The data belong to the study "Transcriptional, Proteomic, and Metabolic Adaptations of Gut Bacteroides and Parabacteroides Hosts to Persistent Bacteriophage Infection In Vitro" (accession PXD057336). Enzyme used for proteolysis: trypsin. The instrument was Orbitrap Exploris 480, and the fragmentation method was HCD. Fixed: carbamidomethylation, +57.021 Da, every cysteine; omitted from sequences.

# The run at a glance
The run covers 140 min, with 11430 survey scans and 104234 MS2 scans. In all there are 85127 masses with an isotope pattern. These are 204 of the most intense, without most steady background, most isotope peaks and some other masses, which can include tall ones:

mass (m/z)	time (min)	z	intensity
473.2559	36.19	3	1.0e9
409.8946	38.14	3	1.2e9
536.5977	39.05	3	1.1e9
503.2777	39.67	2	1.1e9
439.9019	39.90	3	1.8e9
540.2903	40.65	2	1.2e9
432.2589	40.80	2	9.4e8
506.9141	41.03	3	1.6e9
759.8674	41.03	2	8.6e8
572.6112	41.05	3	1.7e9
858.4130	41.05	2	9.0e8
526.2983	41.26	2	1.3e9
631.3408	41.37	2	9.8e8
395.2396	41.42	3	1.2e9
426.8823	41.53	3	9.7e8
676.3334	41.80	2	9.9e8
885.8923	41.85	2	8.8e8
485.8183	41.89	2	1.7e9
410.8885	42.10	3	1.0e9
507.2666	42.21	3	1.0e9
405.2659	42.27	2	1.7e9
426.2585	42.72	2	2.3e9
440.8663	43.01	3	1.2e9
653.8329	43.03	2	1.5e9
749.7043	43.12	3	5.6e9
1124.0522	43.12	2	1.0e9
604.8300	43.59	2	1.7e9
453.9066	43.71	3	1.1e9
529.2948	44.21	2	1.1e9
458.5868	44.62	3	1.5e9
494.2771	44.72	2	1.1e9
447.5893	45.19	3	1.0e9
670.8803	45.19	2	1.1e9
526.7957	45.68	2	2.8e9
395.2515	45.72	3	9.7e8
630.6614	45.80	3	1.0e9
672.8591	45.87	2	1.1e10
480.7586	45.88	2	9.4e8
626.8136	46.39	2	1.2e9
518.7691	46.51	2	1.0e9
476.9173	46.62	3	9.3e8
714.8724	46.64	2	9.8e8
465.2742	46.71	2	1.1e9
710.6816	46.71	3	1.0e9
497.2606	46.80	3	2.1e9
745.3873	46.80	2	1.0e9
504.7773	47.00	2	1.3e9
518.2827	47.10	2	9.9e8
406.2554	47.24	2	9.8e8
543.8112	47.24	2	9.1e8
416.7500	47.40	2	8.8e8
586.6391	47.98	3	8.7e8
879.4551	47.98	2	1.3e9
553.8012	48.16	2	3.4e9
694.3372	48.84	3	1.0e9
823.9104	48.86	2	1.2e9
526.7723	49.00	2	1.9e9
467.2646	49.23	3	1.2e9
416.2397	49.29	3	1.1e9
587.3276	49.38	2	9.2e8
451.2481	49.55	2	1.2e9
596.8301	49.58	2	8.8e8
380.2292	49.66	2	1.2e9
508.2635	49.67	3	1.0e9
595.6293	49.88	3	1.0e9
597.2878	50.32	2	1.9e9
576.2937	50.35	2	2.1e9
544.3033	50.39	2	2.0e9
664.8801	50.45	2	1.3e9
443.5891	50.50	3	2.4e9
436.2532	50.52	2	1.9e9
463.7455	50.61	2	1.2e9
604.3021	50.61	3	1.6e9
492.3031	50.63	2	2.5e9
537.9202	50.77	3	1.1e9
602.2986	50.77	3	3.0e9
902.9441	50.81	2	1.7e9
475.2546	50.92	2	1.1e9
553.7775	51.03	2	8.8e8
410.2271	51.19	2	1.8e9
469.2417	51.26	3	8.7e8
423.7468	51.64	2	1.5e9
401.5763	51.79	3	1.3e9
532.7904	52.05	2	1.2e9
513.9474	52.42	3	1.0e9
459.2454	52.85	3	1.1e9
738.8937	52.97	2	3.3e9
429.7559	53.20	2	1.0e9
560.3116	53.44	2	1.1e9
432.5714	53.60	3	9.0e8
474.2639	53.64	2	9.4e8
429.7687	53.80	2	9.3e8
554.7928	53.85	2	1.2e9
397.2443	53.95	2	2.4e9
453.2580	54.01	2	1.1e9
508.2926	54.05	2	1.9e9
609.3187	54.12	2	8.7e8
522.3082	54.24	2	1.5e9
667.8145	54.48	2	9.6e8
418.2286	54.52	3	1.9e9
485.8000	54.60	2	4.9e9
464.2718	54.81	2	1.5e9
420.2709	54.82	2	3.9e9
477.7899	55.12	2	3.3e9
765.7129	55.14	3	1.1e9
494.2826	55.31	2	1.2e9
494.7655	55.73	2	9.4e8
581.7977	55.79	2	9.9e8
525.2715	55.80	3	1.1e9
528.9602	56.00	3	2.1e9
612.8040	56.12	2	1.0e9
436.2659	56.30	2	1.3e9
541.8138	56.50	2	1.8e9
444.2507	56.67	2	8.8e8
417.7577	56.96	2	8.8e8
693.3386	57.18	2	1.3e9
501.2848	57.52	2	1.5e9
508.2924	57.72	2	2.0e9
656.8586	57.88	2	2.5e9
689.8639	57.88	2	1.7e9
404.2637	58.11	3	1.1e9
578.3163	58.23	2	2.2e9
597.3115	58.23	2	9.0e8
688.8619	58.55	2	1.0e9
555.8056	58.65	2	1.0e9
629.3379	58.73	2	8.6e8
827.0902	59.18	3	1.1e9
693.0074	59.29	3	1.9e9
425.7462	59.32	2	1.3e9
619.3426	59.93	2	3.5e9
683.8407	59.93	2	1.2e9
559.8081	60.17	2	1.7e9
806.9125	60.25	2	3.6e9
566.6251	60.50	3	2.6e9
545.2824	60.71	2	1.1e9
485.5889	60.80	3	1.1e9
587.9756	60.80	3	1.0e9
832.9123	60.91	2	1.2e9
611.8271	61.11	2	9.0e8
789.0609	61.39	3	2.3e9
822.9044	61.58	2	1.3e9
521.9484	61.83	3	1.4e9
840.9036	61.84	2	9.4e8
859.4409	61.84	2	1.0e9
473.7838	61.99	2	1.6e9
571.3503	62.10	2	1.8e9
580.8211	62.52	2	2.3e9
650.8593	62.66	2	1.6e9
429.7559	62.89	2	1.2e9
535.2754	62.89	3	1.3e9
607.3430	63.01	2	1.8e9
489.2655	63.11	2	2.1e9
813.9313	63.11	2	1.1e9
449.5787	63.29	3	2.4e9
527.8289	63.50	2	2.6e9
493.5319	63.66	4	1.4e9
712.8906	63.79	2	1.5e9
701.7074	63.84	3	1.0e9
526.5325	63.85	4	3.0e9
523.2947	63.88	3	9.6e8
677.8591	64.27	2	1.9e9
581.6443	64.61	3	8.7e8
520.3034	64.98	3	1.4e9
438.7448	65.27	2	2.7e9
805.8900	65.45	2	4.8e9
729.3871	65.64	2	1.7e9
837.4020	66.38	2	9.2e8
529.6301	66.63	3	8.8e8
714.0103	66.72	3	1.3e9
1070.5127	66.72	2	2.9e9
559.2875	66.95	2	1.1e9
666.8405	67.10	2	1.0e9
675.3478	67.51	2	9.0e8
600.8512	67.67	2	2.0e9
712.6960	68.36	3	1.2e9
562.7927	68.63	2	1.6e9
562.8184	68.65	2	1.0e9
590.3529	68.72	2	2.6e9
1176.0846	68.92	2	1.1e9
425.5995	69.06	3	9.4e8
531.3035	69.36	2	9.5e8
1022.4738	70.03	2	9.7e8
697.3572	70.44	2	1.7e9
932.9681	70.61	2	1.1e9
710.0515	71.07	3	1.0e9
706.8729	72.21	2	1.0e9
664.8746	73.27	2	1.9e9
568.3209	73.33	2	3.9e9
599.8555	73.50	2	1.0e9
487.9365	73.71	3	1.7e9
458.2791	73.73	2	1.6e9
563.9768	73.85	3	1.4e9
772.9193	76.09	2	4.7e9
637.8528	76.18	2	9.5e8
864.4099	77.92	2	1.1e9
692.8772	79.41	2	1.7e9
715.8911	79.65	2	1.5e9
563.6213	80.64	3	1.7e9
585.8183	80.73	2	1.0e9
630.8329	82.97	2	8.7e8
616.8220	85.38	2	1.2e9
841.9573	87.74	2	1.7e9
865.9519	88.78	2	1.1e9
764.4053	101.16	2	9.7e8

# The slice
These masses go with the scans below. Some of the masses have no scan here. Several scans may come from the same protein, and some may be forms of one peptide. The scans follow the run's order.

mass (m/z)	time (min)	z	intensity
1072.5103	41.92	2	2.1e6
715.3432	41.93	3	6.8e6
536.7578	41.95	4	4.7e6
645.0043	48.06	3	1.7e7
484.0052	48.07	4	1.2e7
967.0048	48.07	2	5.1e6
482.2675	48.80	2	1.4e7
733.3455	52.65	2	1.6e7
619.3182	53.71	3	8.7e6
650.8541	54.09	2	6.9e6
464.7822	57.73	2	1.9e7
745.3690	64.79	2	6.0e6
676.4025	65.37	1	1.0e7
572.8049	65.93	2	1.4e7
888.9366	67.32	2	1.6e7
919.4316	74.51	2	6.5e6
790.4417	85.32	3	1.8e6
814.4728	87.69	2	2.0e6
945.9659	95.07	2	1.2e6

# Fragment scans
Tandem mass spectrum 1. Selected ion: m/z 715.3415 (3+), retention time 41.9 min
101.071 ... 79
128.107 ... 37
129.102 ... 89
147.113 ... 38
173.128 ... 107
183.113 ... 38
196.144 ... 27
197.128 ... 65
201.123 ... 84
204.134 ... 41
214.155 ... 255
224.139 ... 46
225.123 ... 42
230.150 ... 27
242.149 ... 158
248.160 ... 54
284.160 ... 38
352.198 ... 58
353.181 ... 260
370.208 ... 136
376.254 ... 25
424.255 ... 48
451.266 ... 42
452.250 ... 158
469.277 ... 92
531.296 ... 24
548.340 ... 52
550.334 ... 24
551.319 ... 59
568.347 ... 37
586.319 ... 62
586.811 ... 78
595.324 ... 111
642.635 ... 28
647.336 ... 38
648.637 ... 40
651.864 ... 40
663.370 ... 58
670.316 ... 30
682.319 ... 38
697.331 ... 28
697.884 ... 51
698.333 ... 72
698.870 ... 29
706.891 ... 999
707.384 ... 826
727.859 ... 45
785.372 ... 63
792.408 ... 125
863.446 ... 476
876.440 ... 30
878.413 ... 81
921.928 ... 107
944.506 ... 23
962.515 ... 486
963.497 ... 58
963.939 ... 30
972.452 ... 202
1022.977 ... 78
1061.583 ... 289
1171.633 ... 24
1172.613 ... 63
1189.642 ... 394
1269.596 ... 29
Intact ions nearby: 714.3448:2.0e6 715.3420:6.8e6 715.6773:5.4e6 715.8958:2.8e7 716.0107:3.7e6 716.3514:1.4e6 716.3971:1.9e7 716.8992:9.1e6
Ion assignments: 147.113 is y1 | 204.134 is y2 | 647.336 is y6 | 876.440 is y8 | 1269.596 is y11 | 727.859 is y13²⁺ | 785.372 is y14²⁺ | 878.413 is y15²⁺ | 921.928 is y16²⁺ | 972.452 is y17²⁺ | 648.637 is y17³⁺ | 1022.977 is y18²⁺ | 682.319 is y18³⁺ | 201.123 is b2 | 129.102 is y1-H2O | 963.939 is y17-NH3²⁺ | 183.113 is b2-H2O | 284.160 is b3-H2O | 173.128 is a2 | 101.071 is imm. Q
Sequences that fit:
1) VTTSWDGKTYETQADKEGK: strong, 90%

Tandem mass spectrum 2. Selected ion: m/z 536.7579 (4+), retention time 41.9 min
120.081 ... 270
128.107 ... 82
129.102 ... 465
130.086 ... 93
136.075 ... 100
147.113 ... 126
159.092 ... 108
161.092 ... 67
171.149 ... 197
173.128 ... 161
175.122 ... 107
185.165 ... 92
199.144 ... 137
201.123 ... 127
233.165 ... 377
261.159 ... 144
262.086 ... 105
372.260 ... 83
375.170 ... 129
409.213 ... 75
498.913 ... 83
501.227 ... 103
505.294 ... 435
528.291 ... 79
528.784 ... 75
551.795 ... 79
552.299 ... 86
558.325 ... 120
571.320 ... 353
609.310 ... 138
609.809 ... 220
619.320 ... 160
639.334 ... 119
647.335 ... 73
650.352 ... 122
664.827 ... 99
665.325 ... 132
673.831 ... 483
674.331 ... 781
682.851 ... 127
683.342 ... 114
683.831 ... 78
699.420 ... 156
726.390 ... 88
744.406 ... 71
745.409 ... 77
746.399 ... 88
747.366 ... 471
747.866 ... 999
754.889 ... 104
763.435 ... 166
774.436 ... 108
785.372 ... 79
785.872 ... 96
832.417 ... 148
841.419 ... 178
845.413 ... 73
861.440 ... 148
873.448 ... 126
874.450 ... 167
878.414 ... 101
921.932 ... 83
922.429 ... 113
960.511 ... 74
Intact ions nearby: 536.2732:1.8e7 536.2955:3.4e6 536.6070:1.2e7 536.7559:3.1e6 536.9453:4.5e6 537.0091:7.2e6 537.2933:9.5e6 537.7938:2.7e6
The same neutral mass as scan 1, in a different charge state and at about the same time. Shared peaks include scan 1's b2, y1, y6, y14²⁺, y15²⁺ and y16²⁺.
Ion assignments: 147.113 is y1 | 647.335 is y6 | 785.372 is y14²⁺ | 878.414 is y15²⁺ | 921.932 is y16²⁺ | 201.123 is b2 | 129.102 is y1-H2O | 130.086 is y1-NH3 | 173.128 is a2 | 136.075 is imm. Y | 159.092 is imm. W | 785.872 is y14²⁺+i | 922.429 is y16²⁺+i
Sequences that fit:
1) VTTSWDGKTYETQADKEGK: strong, 90%

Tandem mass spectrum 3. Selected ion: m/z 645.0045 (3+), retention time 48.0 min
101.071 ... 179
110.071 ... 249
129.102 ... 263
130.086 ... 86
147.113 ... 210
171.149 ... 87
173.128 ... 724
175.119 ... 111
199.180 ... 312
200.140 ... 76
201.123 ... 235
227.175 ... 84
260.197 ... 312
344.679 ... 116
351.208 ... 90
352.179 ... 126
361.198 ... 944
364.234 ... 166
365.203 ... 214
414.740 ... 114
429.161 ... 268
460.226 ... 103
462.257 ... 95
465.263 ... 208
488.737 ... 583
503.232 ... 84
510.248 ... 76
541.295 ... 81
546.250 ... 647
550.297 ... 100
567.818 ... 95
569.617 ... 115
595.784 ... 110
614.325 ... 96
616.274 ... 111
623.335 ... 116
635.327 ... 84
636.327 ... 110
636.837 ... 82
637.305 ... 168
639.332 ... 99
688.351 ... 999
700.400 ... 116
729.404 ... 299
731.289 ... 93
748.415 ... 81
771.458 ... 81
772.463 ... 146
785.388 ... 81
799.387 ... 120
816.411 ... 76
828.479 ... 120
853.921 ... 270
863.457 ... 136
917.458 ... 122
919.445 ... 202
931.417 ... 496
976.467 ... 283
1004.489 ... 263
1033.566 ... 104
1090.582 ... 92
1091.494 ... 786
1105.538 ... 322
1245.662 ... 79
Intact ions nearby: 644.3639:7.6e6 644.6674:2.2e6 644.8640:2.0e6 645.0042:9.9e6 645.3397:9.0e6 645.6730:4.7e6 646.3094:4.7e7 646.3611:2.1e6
Ion assignments: 147.113 is y1 | 260.197 is y2 | 462.257 is y4 | 688.351 is y6 | 344.679 is y6²⁺ | 816.411 is y7 | 917.458 is y8 | 1004.489 is y9 | 1105.538 is y10 | 785.388 is y14²⁺ | 853.921 is y15²⁺ | 569.617 is y15³⁺ | 227.175 is b2 | 364.234 is b3 | 729.404 is b6 | 365.203 is b6²⁺ | 828.479 is b7 | 414.740 is b7²⁺ | 465.263 is b8²⁺ | 1245.662 is b11 | 623.335 is b11²⁺ | 129.102 is y1-H2O | 130.086 is y1-NH3 | 799.387 is y7-NH3 | 550.297 is b10-H2O²⁺ | 614.325 is b11-H2O²⁺ | 199.180 is a2 | 639.332 is prec-NH3³⁺ | 429.161 is int. PESD | 101.071 is imm. Q | 110.071 is imm. H
Sequences that fit:
1) LLHVEHVTSTQPESDIK: very strong, 99%

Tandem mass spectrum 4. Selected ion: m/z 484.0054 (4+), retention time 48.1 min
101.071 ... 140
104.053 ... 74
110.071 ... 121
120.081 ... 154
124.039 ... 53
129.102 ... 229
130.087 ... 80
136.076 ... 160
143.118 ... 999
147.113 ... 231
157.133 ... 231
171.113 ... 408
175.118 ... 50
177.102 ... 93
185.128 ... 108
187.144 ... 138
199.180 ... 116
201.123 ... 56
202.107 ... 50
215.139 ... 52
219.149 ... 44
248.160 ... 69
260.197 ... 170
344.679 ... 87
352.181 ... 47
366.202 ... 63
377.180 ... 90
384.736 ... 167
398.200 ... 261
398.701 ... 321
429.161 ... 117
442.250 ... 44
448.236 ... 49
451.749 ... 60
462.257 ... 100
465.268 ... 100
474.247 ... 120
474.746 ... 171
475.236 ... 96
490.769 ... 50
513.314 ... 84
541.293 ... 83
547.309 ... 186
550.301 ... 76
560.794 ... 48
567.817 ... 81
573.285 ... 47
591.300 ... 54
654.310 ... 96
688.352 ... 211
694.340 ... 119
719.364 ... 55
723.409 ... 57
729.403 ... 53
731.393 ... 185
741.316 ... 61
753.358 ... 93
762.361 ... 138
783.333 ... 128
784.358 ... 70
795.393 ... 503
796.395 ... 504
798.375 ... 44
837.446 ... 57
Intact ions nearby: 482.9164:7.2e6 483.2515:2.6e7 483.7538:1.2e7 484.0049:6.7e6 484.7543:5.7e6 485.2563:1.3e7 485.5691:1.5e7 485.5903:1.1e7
Same neutral mass as scan 3, in a different charge state and at about the same time. Shared peaks include that scan's b6, b8²⁺, y1, y2, y4, y6 and y6²⁺.
Ion assignments: 147.113 is y1 | 260.197 is y2 | 462.257 is y4 | 591.300 is y5 | 688.352 is y6 | 344.679 is y6²⁺ | 729.403 is b6 | 465.268 is b8²⁺ | 448.236 is b12³⁺ | 129.102 is y1-H2O | 130.087 is y1-NH3 | 573.285 is y5-H2O | 550.301 is b10-H2O²⁺ | 199.180 is a2 | 101.071 is imm. Q | 110.071 is imm. H
Sequences that fit:
1) LLHVEHVTSTQPESDIK: strong, 90%

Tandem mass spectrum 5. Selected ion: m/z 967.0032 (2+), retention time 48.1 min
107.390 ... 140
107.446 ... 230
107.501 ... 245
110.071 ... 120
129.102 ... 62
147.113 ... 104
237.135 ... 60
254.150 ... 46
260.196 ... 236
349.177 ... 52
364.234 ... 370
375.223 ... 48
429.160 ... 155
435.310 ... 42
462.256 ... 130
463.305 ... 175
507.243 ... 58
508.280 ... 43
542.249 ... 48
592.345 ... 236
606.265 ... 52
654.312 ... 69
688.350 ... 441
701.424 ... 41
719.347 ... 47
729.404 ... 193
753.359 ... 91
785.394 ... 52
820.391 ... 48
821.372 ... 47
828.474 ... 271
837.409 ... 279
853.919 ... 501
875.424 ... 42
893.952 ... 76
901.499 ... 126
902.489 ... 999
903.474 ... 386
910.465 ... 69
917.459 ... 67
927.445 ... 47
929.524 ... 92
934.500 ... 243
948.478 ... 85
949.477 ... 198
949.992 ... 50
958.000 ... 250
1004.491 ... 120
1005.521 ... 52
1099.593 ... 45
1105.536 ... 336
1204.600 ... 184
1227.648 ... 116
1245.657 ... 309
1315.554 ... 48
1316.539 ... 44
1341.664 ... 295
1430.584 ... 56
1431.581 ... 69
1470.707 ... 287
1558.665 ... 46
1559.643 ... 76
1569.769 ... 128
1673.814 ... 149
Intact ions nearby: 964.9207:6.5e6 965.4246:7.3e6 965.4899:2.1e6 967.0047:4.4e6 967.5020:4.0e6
Same neutral mass as scan 3, at another charge and at about the same time. Recurring here: scan 3's y2, y4, y6, y8, y9, y10, y14²⁺ and y15²⁺.
Ion assignments: 147.113 is y1 | 260.196 is y2 | 375.223 is y3 | 462.256 is y4 | 688.350 is y6 | 917.459 is y8 | 1004.491 is y9 | 1105.536 is y10 | 1204.600 is y11 | 1341.664 is y12 | 1470.707 is y13 | 1569.769 is y14 | 785.394 is y14²⁺ | 853.919 is y15²⁺ | 910.465 is y16²⁺ | 364.234 is b3 | 463.305 is b4 | 592.345 is b5 | 729.404 is b6 | 828.474 is b7 | 929.524 is b8 | 1245.657 is b11 | 1673.814 is b15 | 837.409 is b15²⁺ | 893.952 is b16²⁺ | 129.102 is y1-H2O | 1099.593 is b10-H2O | 1227.648 is b11-H2O | 435.310 is a4 | 958.000 is prec-H2O²⁺ | 237.135 is int. HV | 429.160 is int. PESD | 542.249 is int. PESDI | 110.071 is imm. H
Sequences that fit:
1) LLHVEHVTSTQPESDIK: very strong, 99%

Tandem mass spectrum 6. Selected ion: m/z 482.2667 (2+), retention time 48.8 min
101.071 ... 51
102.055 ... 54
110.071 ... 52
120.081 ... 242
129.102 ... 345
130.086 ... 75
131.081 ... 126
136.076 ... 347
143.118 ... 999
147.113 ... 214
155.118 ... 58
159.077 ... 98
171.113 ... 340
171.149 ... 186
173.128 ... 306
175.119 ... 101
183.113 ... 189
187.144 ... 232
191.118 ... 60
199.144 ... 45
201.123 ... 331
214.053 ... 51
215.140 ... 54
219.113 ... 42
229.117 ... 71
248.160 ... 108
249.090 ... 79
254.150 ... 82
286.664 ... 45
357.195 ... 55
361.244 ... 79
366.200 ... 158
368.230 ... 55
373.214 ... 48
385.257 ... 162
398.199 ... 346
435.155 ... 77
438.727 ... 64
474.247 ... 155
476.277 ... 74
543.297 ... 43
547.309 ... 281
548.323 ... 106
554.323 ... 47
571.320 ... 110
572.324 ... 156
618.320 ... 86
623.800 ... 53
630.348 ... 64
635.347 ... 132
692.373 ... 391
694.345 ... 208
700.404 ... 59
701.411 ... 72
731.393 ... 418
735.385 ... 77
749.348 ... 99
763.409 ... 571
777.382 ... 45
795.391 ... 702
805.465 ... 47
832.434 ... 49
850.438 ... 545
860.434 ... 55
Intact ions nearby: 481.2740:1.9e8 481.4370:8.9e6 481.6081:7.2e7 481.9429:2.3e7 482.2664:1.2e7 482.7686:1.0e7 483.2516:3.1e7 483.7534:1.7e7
Ion assignments: 175.119 is y1 | 385.257 is y3 | 548.323 is y4 | 635.347 is y5 | 692.373 is y6 | 763.409 is y7 | 850.438 is y8 | 201.123 is b2 | 368.230 is y3-NH3 | 618.320 is y5-NH3 | 832.434 is y8-H2O | 183.113 is b2-H2O | 254.150 is b3-H2O | 398.199 is b5-H2O | 173.128 is a2 | 136.076 is imm. Y
Sequences that fit:
1) LSAGSYPIR: very strong, 99%
Further peaks fit a co-eluting peptide: AVTM[Oxidation]ADITK/2 at m/z 483.25, with 147.113 is y1 | 171.113 is b2 | 248.160 is y2 | 361.244 is y3 | 547.309 is y5 | 694.345 is y6 | 795.391 is y7

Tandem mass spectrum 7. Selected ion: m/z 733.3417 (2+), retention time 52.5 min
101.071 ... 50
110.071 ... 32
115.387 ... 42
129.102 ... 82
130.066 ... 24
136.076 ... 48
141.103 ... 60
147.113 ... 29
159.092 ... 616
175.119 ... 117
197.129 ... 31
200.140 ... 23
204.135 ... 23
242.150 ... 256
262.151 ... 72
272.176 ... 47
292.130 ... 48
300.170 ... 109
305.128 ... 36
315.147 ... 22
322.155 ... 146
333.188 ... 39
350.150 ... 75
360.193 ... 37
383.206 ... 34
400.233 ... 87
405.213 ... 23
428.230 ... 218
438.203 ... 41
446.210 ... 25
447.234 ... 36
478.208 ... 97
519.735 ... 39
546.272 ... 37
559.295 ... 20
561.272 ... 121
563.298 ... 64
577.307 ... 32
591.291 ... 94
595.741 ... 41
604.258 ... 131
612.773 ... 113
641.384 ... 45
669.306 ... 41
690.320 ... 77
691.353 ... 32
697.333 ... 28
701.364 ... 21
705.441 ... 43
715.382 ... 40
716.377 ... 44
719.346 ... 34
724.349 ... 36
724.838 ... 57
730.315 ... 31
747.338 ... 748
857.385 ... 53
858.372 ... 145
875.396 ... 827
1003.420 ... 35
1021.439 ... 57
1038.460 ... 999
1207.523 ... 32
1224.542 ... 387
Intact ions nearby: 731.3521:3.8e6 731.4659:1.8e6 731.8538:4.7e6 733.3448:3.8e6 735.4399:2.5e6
Ion assignments: 175.119 is y1 | 262.151 is y2 | 333.188 is y3 | 447.234 is y4 | 561.272 is y5 | 690.320 is y6 | 747.338 is y7 | 875.396 is y8 | 438.203 is y8²⁺ | 1038.460 is y9 | 519.735 is y9²⁺ | 1224.542 is y10 | 612.773 is y10²⁺ | 242.150 is b3 | 428.230 is b4 | 591.291 is b5 | 719.346 is b6 | 730.315 is y7-NH3 | 857.385 is y8-H2O | 858.372 is y8-NH3 | 1021.439 is y9-NH3 | 1207.523 is y10-NH3 | 604.258 is y10-NH3²⁺ | 101.071 is a2 | 400.233 is a4 | 563.298 is a5 | 691.353 is a6 | 724.349 is prec-H2O²⁺ | 724.838 is prec-NH3²⁺ | 272.176 is int. IW-CO | 292.130 is int. YQ | 300.170 is int. IW | 322.155 is int. WY-CO | 350.150 is int. WY | 478.208 is int. WYQ | 136.076 is imm. Y | 159.092 is imm. W
Sequences that fit:
1) GAIWYQGENNASR: very strong, 99%

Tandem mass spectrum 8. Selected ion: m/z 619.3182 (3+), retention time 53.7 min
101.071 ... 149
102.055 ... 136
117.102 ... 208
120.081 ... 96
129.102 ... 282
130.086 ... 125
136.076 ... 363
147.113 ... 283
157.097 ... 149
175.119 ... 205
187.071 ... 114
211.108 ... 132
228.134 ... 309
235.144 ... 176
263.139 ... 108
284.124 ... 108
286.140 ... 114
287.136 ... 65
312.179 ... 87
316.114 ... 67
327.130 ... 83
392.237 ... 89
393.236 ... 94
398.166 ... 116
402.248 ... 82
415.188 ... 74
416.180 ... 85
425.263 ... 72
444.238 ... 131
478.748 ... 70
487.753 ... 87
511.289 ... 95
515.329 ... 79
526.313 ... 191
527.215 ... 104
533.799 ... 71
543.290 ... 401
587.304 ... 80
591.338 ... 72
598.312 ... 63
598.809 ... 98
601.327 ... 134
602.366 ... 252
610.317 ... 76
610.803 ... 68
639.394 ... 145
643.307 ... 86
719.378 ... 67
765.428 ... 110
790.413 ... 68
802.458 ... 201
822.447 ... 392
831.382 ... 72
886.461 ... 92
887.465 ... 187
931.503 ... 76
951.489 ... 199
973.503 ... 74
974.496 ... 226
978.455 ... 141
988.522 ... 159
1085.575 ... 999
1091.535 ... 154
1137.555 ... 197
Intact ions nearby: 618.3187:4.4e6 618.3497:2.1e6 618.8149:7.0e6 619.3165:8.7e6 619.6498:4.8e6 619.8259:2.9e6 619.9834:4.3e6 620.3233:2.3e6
Ion assignments: 175.119 is y1 | 312.179 is y2 | 425.263 is y3 | 526.313 is y4 | 639.394 is y5 | 802.458 is y6 | 931.503 is y7 | 988.522 is y8 | 1085.575 is y9 | 543.290 is y9²⁺ | 228.134 is b2 | 643.307 is b6 | 598.312 is y10-H2O²⁺ | 598.809 is y10-NH3²⁺ | 211.108 is b2-NH3 | 284.124 is int. PGE | 287.136 is int. TNA | 416.180 is int. ETNA | 101.071 is imm. Q | 102.055 is imm. E | 136.076 is imm. Y
Sequences that fit:
1) VQETNAQPGEYLTIHR: strong, 90%

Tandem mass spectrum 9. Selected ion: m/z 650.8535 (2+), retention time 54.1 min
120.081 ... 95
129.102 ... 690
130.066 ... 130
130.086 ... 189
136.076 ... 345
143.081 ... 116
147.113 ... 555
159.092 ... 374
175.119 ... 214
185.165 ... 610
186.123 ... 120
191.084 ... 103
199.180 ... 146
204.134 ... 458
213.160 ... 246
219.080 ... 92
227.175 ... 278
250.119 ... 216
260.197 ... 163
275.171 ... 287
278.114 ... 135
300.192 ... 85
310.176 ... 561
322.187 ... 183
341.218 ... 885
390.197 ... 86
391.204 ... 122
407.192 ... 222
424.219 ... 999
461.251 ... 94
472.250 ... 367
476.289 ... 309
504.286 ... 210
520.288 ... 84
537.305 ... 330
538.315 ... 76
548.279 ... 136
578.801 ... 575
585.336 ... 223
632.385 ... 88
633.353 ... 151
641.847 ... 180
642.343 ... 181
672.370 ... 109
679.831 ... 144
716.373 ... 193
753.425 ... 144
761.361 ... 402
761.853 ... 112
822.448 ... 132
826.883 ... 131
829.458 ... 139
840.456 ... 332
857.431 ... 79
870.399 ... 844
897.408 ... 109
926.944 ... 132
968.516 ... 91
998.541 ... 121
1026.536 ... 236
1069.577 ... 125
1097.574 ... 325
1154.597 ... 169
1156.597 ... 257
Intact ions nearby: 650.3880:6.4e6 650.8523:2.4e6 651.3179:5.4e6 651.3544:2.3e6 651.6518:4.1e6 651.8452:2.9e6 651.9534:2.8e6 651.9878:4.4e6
Ion assignments: 147.113 is y1 | 204.134 is y2 | 275.171 is y3 | 461.251 is y4 | 548.279 is y5 | 716.373 is y7 | 829.458 is y8 | 472.250 is b4 | 585.336 is b5 | 753.425 is b7 | 840.456 is b8 | 1026.536 is b9 | 1097.574 is b10 | 1154.597 is b11 | 129.102 is y1-H2O | 130.086 is y1-NH3 | 186.123 is y2-H2O | 822.448 is b8-H2O | 998.541 is a9 | 1069.577 is a10 | 641.847 is prec-H2O²⁺ | 642.343 is prec-NH3²⁺ | 159.092 is imm. W
Sequences that fit:
1) RTVDIPASWAGK: very strong, 99%

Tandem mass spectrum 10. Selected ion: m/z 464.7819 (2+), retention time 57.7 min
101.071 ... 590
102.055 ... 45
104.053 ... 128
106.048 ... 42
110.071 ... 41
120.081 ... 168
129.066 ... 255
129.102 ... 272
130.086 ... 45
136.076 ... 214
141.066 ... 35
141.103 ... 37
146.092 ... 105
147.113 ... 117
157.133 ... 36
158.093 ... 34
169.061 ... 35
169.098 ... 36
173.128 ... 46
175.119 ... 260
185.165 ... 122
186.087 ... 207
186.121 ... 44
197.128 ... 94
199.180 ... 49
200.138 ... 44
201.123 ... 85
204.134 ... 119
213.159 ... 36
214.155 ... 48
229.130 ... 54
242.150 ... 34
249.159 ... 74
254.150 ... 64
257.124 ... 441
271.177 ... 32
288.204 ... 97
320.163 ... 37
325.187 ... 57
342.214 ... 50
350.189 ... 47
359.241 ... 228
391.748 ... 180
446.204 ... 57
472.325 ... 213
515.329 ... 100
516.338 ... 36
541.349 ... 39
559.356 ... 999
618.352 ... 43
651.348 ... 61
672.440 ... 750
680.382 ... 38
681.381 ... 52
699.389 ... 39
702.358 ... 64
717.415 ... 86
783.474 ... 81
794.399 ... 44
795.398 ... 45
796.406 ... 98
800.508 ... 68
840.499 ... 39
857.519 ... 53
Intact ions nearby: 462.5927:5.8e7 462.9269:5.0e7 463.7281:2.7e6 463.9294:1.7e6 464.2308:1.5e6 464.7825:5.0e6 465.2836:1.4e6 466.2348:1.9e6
Ion assignments: 175.119 is y1 | 288.204 is y2 | 359.241 is y3 | 472.325 is y4 | 559.356 is y5 | 672.440 is y6 | 857.519 is y8 | 129.066 is b2 | 257.124 is b3 | 158.093 is y1-NH3 | 271.177 is y2-NH3 | 342.214 is y3-NH3 | 541.349 is y5-H2O | 783.474 is y7-NH3 | 391.748 is y7-H2O²⁺ | 840.499 is y8-NH3 | 101.071 is a2 | 229.130 is a3 | 173.128 is int. LS-CO | 186.087 is int. GQ | 201.123 is int. LS | 214.155 is int. QL-CO | 242.150 is int. QL
Sequences that fit:
1) AGQLSLAIR: very strong, 99%

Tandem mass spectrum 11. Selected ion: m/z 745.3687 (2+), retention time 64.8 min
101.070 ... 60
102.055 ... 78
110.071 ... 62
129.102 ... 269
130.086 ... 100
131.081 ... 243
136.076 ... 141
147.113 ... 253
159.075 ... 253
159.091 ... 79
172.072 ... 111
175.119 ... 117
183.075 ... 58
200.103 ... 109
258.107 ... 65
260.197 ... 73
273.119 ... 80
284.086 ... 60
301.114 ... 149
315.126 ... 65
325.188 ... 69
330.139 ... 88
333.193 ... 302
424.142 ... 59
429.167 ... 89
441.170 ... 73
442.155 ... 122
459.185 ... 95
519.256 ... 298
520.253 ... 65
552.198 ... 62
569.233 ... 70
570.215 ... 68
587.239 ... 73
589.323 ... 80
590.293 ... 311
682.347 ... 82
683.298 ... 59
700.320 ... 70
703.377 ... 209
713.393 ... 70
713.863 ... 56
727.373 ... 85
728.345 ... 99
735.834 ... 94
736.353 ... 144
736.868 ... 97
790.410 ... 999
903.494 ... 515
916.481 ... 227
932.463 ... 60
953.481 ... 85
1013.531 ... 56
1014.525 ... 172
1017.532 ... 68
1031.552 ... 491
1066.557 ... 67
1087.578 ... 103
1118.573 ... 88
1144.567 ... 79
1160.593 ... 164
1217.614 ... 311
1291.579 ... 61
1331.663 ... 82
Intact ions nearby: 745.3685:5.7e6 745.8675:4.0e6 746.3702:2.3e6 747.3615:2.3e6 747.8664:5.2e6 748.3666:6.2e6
Ion assignments: 147.113 is y1 | 333.193 is y2 | 519.256 is y4 | 590.293 is y5 | 703.377 is y6 | 790.410 is y7 | 903.494 is y8 | 1031.552 is y9 | 1160.593 is y10 | 1217.614 is y11 | 1331.663 is y12 | 159.075 is b2 | 273.119 is b3 | 330.139 is b4 | 459.185 is b5 | 587.239 is b6 | 700.320 is b7 | 129.102 is y1-H2O | 130.086 is y1-NH3 | 1014.525 is y9-NH3 | 441.170 is b5-H2O | 442.155 is b5-NH3 | 569.233 is b6-H2O | 570.215 is b6-NH3 | 683.298 is b7-NH3 | 131.081 is a2 | 172.072 is int. NG | 258.107 is int. EQ | 301.114 is int. NGE | 101.070 is imm. Q | 102.055 is imm. E | 159.091 is imm. W
Sequences that fit:
1) SANGEQISLAGEWK: very strong, 99%

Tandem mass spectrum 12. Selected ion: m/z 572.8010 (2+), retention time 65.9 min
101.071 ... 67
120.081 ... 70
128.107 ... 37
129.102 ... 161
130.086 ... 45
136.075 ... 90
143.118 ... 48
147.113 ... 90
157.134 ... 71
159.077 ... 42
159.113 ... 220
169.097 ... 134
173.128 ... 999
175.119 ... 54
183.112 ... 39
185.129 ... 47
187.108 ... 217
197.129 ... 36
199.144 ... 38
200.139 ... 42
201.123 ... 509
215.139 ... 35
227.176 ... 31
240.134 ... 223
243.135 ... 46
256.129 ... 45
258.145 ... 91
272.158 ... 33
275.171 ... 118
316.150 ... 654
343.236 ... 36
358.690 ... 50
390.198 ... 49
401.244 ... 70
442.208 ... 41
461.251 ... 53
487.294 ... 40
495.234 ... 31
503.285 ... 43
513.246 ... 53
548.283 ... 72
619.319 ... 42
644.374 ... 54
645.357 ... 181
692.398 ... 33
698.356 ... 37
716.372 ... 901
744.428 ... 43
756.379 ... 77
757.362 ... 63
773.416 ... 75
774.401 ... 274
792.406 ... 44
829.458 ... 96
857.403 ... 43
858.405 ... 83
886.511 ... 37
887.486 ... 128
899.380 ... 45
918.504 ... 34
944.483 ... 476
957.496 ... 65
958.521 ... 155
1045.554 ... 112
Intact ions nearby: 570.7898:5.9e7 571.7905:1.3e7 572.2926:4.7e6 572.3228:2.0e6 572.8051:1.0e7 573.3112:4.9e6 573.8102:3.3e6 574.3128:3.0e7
Against scan 9, this peptide measures about 156.11 Da lighter. Shared peaks include that scan's y1, y3, y4, y5, y7 and y8. Moved by the same mass: that scan's b4 to 316.150 (b3 here).
Ion assignments: 147.113 is y1 | 275.171 is y3 | 461.251 is y4 | 548.283 is y5 | 619.319 is y6 | 716.372 is y7 | 358.690 is y7²⁺ | 829.458 is y8 | 944.483 is y9 | 201.123 is b2 | 316.150 is b3 | 129.102 is y1-H2O | 130.086 is y1-NH3 | 187.108 is y2-NH3 | 258.145 is y3-NH3 | 698.356 is y7-H2O | 183.112 is b2-H2O | 173.128 is a2 | 159.077 is int. AS | 169.097 is int. PA | 256.129 is int. PAS | 442.208 is int. PASW | 513.246 is int. PASWA
Sequences that fit:
1) TVDIPASWAGK: very strong, 99%

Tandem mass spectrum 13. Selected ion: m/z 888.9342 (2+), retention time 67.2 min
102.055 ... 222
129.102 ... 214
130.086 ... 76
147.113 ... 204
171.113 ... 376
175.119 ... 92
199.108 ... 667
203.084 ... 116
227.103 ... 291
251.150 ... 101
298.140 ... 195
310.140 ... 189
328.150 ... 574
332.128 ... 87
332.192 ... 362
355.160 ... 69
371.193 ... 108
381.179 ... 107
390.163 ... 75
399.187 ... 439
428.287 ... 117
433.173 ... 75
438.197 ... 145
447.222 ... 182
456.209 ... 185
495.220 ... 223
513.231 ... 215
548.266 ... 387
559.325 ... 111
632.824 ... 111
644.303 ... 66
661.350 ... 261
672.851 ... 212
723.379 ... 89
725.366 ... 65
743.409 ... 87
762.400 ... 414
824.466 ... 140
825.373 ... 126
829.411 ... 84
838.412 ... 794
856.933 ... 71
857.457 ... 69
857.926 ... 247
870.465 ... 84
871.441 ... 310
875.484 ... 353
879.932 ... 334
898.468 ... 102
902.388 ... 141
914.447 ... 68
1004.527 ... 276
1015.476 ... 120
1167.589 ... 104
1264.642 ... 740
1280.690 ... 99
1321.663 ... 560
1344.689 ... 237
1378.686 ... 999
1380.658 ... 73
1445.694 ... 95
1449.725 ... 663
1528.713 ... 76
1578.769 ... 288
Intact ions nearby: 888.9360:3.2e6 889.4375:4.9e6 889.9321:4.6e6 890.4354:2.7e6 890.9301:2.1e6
Ion assignments: 147.113 is y1 | 332.192 is y3 | 447.222 is y4 | 548.266 is y5 | 661.350 is y6 | 762.400 is y7 | 875.484 is y8 | 1004.527 is y9 | 1167.589 is y10 | 1264.642 is y11 | 632.824 is y11²⁺ | 1321.663 is y12 | 1378.686 is y13 | 1449.725 is y14 | 725.366 is y14²⁺ | 1578.769 is y15 | 838.412 is y16²⁺ | 199.108 is b2 | 328.150 is b3 | 399.187 is b4 | 456.209 is b5 | 513.231 is b6 | 902.388 is b9 | 1015.476 is b10 | 129.102 is y1-H2O | 130.086 is y1-NH3 | 829.411 is y16-H2O²⁺ | 310.140 is b3-H2O | 381.179 is b4-H2O | 438.197 is b5-H2O | 495.220 is b6-H2O | 171.113 is a2 | 371.193 is a4 | 879.932 is prec-H2O²⁺ | 227.103 is int. PE | 298.140 is int. PEA | 355.160 is int. PEAG | 102.055 is imm. E
Sequences that fit:
1) TPEAGGPYELTLTDGQK: very strong, 99%

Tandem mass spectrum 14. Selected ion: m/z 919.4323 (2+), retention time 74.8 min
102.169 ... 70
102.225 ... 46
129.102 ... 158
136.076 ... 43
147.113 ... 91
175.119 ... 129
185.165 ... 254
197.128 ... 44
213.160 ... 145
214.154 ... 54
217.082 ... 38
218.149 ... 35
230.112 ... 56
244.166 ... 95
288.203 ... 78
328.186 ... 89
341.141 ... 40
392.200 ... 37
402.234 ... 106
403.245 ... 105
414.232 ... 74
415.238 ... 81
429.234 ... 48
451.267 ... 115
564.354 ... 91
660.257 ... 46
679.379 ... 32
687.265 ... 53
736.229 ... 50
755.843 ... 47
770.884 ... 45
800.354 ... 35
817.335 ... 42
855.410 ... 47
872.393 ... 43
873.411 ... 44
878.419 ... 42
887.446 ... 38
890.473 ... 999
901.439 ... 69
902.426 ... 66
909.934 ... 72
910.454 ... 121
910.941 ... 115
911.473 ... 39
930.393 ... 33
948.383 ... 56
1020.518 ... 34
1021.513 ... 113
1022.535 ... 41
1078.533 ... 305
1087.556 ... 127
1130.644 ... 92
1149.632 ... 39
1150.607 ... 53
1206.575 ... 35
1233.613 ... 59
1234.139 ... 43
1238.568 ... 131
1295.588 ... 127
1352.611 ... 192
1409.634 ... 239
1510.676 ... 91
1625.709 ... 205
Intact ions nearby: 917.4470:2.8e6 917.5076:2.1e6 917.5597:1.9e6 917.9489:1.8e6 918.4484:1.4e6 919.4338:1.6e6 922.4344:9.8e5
Ion assignments: 175.119 is y1 | 288.203 is y2 | 451.267 is y3 | 564.354 is y4 | 679.379 is y5 | 890.473 is y7 | 1021.513 is y8 | 1078.533 is y9 | 1238.568 is y10 | 1295.588 is y11 | 1352.611 is y12 | 1409.634 is y13 | 1510.676 is y14 | 755.843 is y14²⁺ | 1625.709 is y15 | 213.160 is b2 | 328.186 is b3 | 429.234 is b4 | 948.383 is b10 | 185.165 is a2 | 217.082 is int. DT | 136.076 is imm. Y
Sequences that fit:
1) IVDTGGGCGMPNDLYLR: very strong, 99%

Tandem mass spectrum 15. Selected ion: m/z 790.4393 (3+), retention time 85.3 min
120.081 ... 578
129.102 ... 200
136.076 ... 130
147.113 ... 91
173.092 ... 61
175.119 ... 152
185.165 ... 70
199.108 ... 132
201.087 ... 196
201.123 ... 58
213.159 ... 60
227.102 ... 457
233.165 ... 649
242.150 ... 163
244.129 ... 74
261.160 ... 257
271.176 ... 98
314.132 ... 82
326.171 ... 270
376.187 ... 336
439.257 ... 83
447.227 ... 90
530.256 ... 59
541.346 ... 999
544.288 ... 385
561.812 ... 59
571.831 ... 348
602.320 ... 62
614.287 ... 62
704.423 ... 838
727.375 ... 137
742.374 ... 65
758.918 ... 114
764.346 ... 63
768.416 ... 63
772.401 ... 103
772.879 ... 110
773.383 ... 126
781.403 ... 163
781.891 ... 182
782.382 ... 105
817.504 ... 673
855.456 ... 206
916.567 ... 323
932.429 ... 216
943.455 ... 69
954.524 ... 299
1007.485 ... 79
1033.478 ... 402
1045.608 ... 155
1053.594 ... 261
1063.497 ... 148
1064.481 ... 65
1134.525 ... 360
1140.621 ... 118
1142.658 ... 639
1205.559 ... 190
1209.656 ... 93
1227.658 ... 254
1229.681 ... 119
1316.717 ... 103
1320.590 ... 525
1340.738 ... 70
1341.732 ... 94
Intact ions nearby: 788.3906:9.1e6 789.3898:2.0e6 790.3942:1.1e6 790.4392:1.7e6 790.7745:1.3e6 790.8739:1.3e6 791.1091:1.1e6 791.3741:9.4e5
Ion assignments: 175.119 is y1 | 541.346 is y5 | 271.176 is y5²⁺ | 916.567 is y8 | 1045.608 is y9 | 1142.658 is y10 | 571.831 is y10²⁺ | 1229.681 is y11 | 1316.717 is y12 | 201.087 is b2 | 742.374 is b7 | 855.456 is b8 | 954.524 is b9 | 1053.594 is b10 | 1140.621 is b11 | 1227.658 is b12 | 727.375 is b14²⁺ | 561.812 is b11-H2O²⁺ | 1209.656 is b12-H2O | 173.092 is a2 | 185.165 is int. IV-CO | 199.108 is int. PE-CO | 213.159 is int. IV | 227.102 is int. PE | 242.150 is int. IQ | 244.129 is int. DK | 314.132 is int. SPE | 326.171 is int. PEV | 439.257 is int. PEVL | 602.320 is int. PEVLY | 136.076 is imm. Y
Sequences that fit:
1) AEIQGDKIVVSSPEVLYPVAVR: very strong, 99%
Further peaks fit a co-eluting peptide: FLDATTDICPNWK/2 at m/z 790.87, with 147.113 is y1 | 261.160 is b2 | 376.187 is b3 | 447.227 is b4 | 544.288 is y4 | 764.346 is b7 | 932.429 is y7 | 1033.478 is y8 | 1134.525 is y9 | 1205.559 is y10 | 1320.590 is y11

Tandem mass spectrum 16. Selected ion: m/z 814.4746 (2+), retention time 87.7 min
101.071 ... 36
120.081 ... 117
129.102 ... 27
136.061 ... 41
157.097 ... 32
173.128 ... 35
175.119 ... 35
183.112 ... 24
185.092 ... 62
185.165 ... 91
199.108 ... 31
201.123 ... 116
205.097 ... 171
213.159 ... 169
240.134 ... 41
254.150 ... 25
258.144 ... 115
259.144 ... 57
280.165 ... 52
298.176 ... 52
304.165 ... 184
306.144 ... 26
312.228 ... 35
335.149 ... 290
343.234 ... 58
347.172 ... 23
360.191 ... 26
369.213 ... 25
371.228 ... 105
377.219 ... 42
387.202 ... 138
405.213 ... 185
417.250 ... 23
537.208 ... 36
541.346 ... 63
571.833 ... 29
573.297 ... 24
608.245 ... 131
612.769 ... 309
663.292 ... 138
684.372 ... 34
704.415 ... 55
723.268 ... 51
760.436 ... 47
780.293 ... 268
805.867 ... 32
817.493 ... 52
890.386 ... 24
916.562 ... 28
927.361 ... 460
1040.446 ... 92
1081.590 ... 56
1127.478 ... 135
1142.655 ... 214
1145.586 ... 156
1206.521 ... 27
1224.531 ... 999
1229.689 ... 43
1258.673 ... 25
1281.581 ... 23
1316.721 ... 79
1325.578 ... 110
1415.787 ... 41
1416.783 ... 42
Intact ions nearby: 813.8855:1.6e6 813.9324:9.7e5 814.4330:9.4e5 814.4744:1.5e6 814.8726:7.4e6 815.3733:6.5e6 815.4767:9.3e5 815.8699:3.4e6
Compared with scan 15, this peptide measures about 741.36 Da lighter. The peaks in common include that scan's y1, y5, y8, y10, y10²⁺, y11 and y12. Shifted by that mass: scan 15's b9 to 213.159 (b2 here), b10 to 312.228 (b3 here).
Ion assignments: 175.119 is y1 | 541.346 is y5 | 704.415 is y6 | 817.493 is y7 | 916.562 is y8 | 1142.655 is y10 | 571.833 is y10²⁺ | 1229.689 is y11 | 1316.721 is y12 | 1415.787 is y13 | 213.159 is b2 | 312.228 is b3 | 185.165 is a2 | 1416.783 is y13+i
Sequences that fit:
1) IVVSSPEVLYPVAVR: strong, 90%
Further peaks fit a co-eluting peptide: FGVTPSIFGDASDCR/2 at m/z 814.87, with 205.097 is b2 | 304.165 is b3 | 335.149 is y2 | 405.213 is b4 | 537.208 is y4 | 608.245 is y5 | 723.268 is y6 | 780.293 is y7 | 927.361 is y8 | 1040.446 is y9 | 1127.478 is y10 | 1224.531 is y11 | 1325.578 is y12

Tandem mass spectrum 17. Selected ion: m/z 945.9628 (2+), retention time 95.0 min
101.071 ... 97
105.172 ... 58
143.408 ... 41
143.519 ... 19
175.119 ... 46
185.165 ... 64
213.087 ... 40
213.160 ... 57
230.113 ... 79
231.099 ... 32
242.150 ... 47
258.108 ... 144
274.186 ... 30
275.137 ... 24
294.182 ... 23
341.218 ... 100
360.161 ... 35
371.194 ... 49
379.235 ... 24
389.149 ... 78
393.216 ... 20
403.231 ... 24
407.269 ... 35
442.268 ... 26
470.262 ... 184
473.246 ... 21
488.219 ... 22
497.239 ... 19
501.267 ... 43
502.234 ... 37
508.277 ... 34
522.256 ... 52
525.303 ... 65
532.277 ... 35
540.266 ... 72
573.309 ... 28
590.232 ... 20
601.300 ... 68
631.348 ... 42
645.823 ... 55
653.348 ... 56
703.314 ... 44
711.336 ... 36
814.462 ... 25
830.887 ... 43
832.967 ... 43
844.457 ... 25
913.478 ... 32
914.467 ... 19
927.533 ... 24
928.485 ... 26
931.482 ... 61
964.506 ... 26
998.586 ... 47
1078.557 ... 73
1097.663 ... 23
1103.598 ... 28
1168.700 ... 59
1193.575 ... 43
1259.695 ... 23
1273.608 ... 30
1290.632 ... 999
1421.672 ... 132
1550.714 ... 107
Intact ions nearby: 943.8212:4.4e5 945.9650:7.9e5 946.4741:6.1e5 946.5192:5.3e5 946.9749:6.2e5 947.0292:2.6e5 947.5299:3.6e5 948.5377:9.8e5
Ion assignments: 175.119 is y1 | 274.186 is y2 | 403.231 is y3 | 532.277 is y4 | 631.348 is y5 | 844.457 is y7 | 931.482 is y8 | 1078.557 is y9 | 1193.575 is y10 | 1290.632 is y11 | 645.823 is y11²⁺ | 1421.672 is y12 | 711.336 is y12²⁺ | 1550.714 is y13 | 213.160 is b2 | 341.218 is b3 | 470.262 is b4 | 601.300 is b5 | 913.478 is y8-H2O | 914.467 is y8-NH3 | 1273.608 is y11-NH3 | 830.887 is y14-H2O²⁺ | 185.165 is a2 | 442.268 is a4 | 573.309 is a5 | 213.087 is int. PD | 230.113 is int. QE-CO | 242.150 is int. LQ | 258.108 is int. QE | 371.194 is int. LQE | 389.149 is int. QEM | 502.234 is int. LQEM | 101.071 is imm. Q
Sequences that fit:
1) VLQEMPDFSNVVEEVR: very strong, 99%
Further peaks fit a co-eluting peptide: INPADNVAVAIVTLPAGEK/2 at m/z 946.53, with 501.267 is y5 | 814.462 is y8 | 998.586 is y10 | 1097.663 is y11 | 1168.700 is y12

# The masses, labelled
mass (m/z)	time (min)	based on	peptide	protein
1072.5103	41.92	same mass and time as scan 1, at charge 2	VTTSWDGKTYETQADKEGK	9-O-acetylesterase (A0AB37MEN0)
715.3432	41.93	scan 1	VTTSWDGKTYETQADKEGK	9-O-acetylesterase (A0AB37MEN0)
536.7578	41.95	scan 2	VTTSWDGKTYETQADKEGK	9-O-acetylesterase (A0AB37MEN0)
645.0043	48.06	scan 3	LLHVEHVTSTQPESDIK	9-O-acetylesterase (A0AB37MEN0)
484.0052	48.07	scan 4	LLHVEHVTSTQPESDIK	9-O-acetylesterase (A0AB37MEN0)
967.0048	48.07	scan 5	LLHVEHVTSTQPESDIK	9-O-acetylesterase (A0AB37MEN0)
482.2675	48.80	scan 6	LSAGSYPIR	Uncharacterized protein (A0A6N2SRZ1)
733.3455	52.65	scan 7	GAIWYQGENNASR	9-O-acetylesterase (A0AB37MEN0)
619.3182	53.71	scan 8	VQETNAQPGEYLTIHR	Uncharacterized protein (A0A6N2SRZ1)
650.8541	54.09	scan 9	RTVDIPASWAGK	9-O-acetylesterase (A0AB37MEN0)
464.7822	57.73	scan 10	AGQLSLAIR	9-O-acetylesterase (A0AB37MEN0)
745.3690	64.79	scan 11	SANGEQISLAGEWK	9-O-acetylesterase (A0AB37MEN0)
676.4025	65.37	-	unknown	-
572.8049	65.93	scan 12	TVDIPASWAGK	9-O-acetylesterase (A0AB37MEN0)
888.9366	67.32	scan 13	TPEAGGPYELTLTDGQK	9-O-acetylesterase (A0AB37MEN0)
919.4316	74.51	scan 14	IVDTGGGCGMPNDLYLR	9-O-acetylesterase (A0AB37MEN0)
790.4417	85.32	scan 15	AEIQGDKIVVSSPEVLYPVAVR	9-O-acetylesterase (A0AB37MEN0)
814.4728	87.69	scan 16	IVVSSPEVLYPVAVR	9-O-acetylesterase (A0AB37MEN0)
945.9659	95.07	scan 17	VLQEMPDFSNVVEEVR	9-O-acetylesterase (A0AB37MEN0)

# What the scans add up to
- Scans 1, 2, 3, 4, 5, 7, 9, 10, 11, 12, 13, 14, 15, 16 and 17: 12 peptides of 9-O-acetylesterase (DWZ32_09890, A0AB37MEN0, Bacteroides intestinalis). These scans cover residues 54-72, 79-95, 142-158, 214-229, 298-309, 352-391, 433-445 and 598-619 of its 652 residues.
- Scans 6 and 8: 2 peptides of Uncharacterized protein (BILFYP9_01191, A0A6N2SRZ1, Bacteroides intestinalis). These scans cover residues 495-510 and 762-770 of its 789 residues.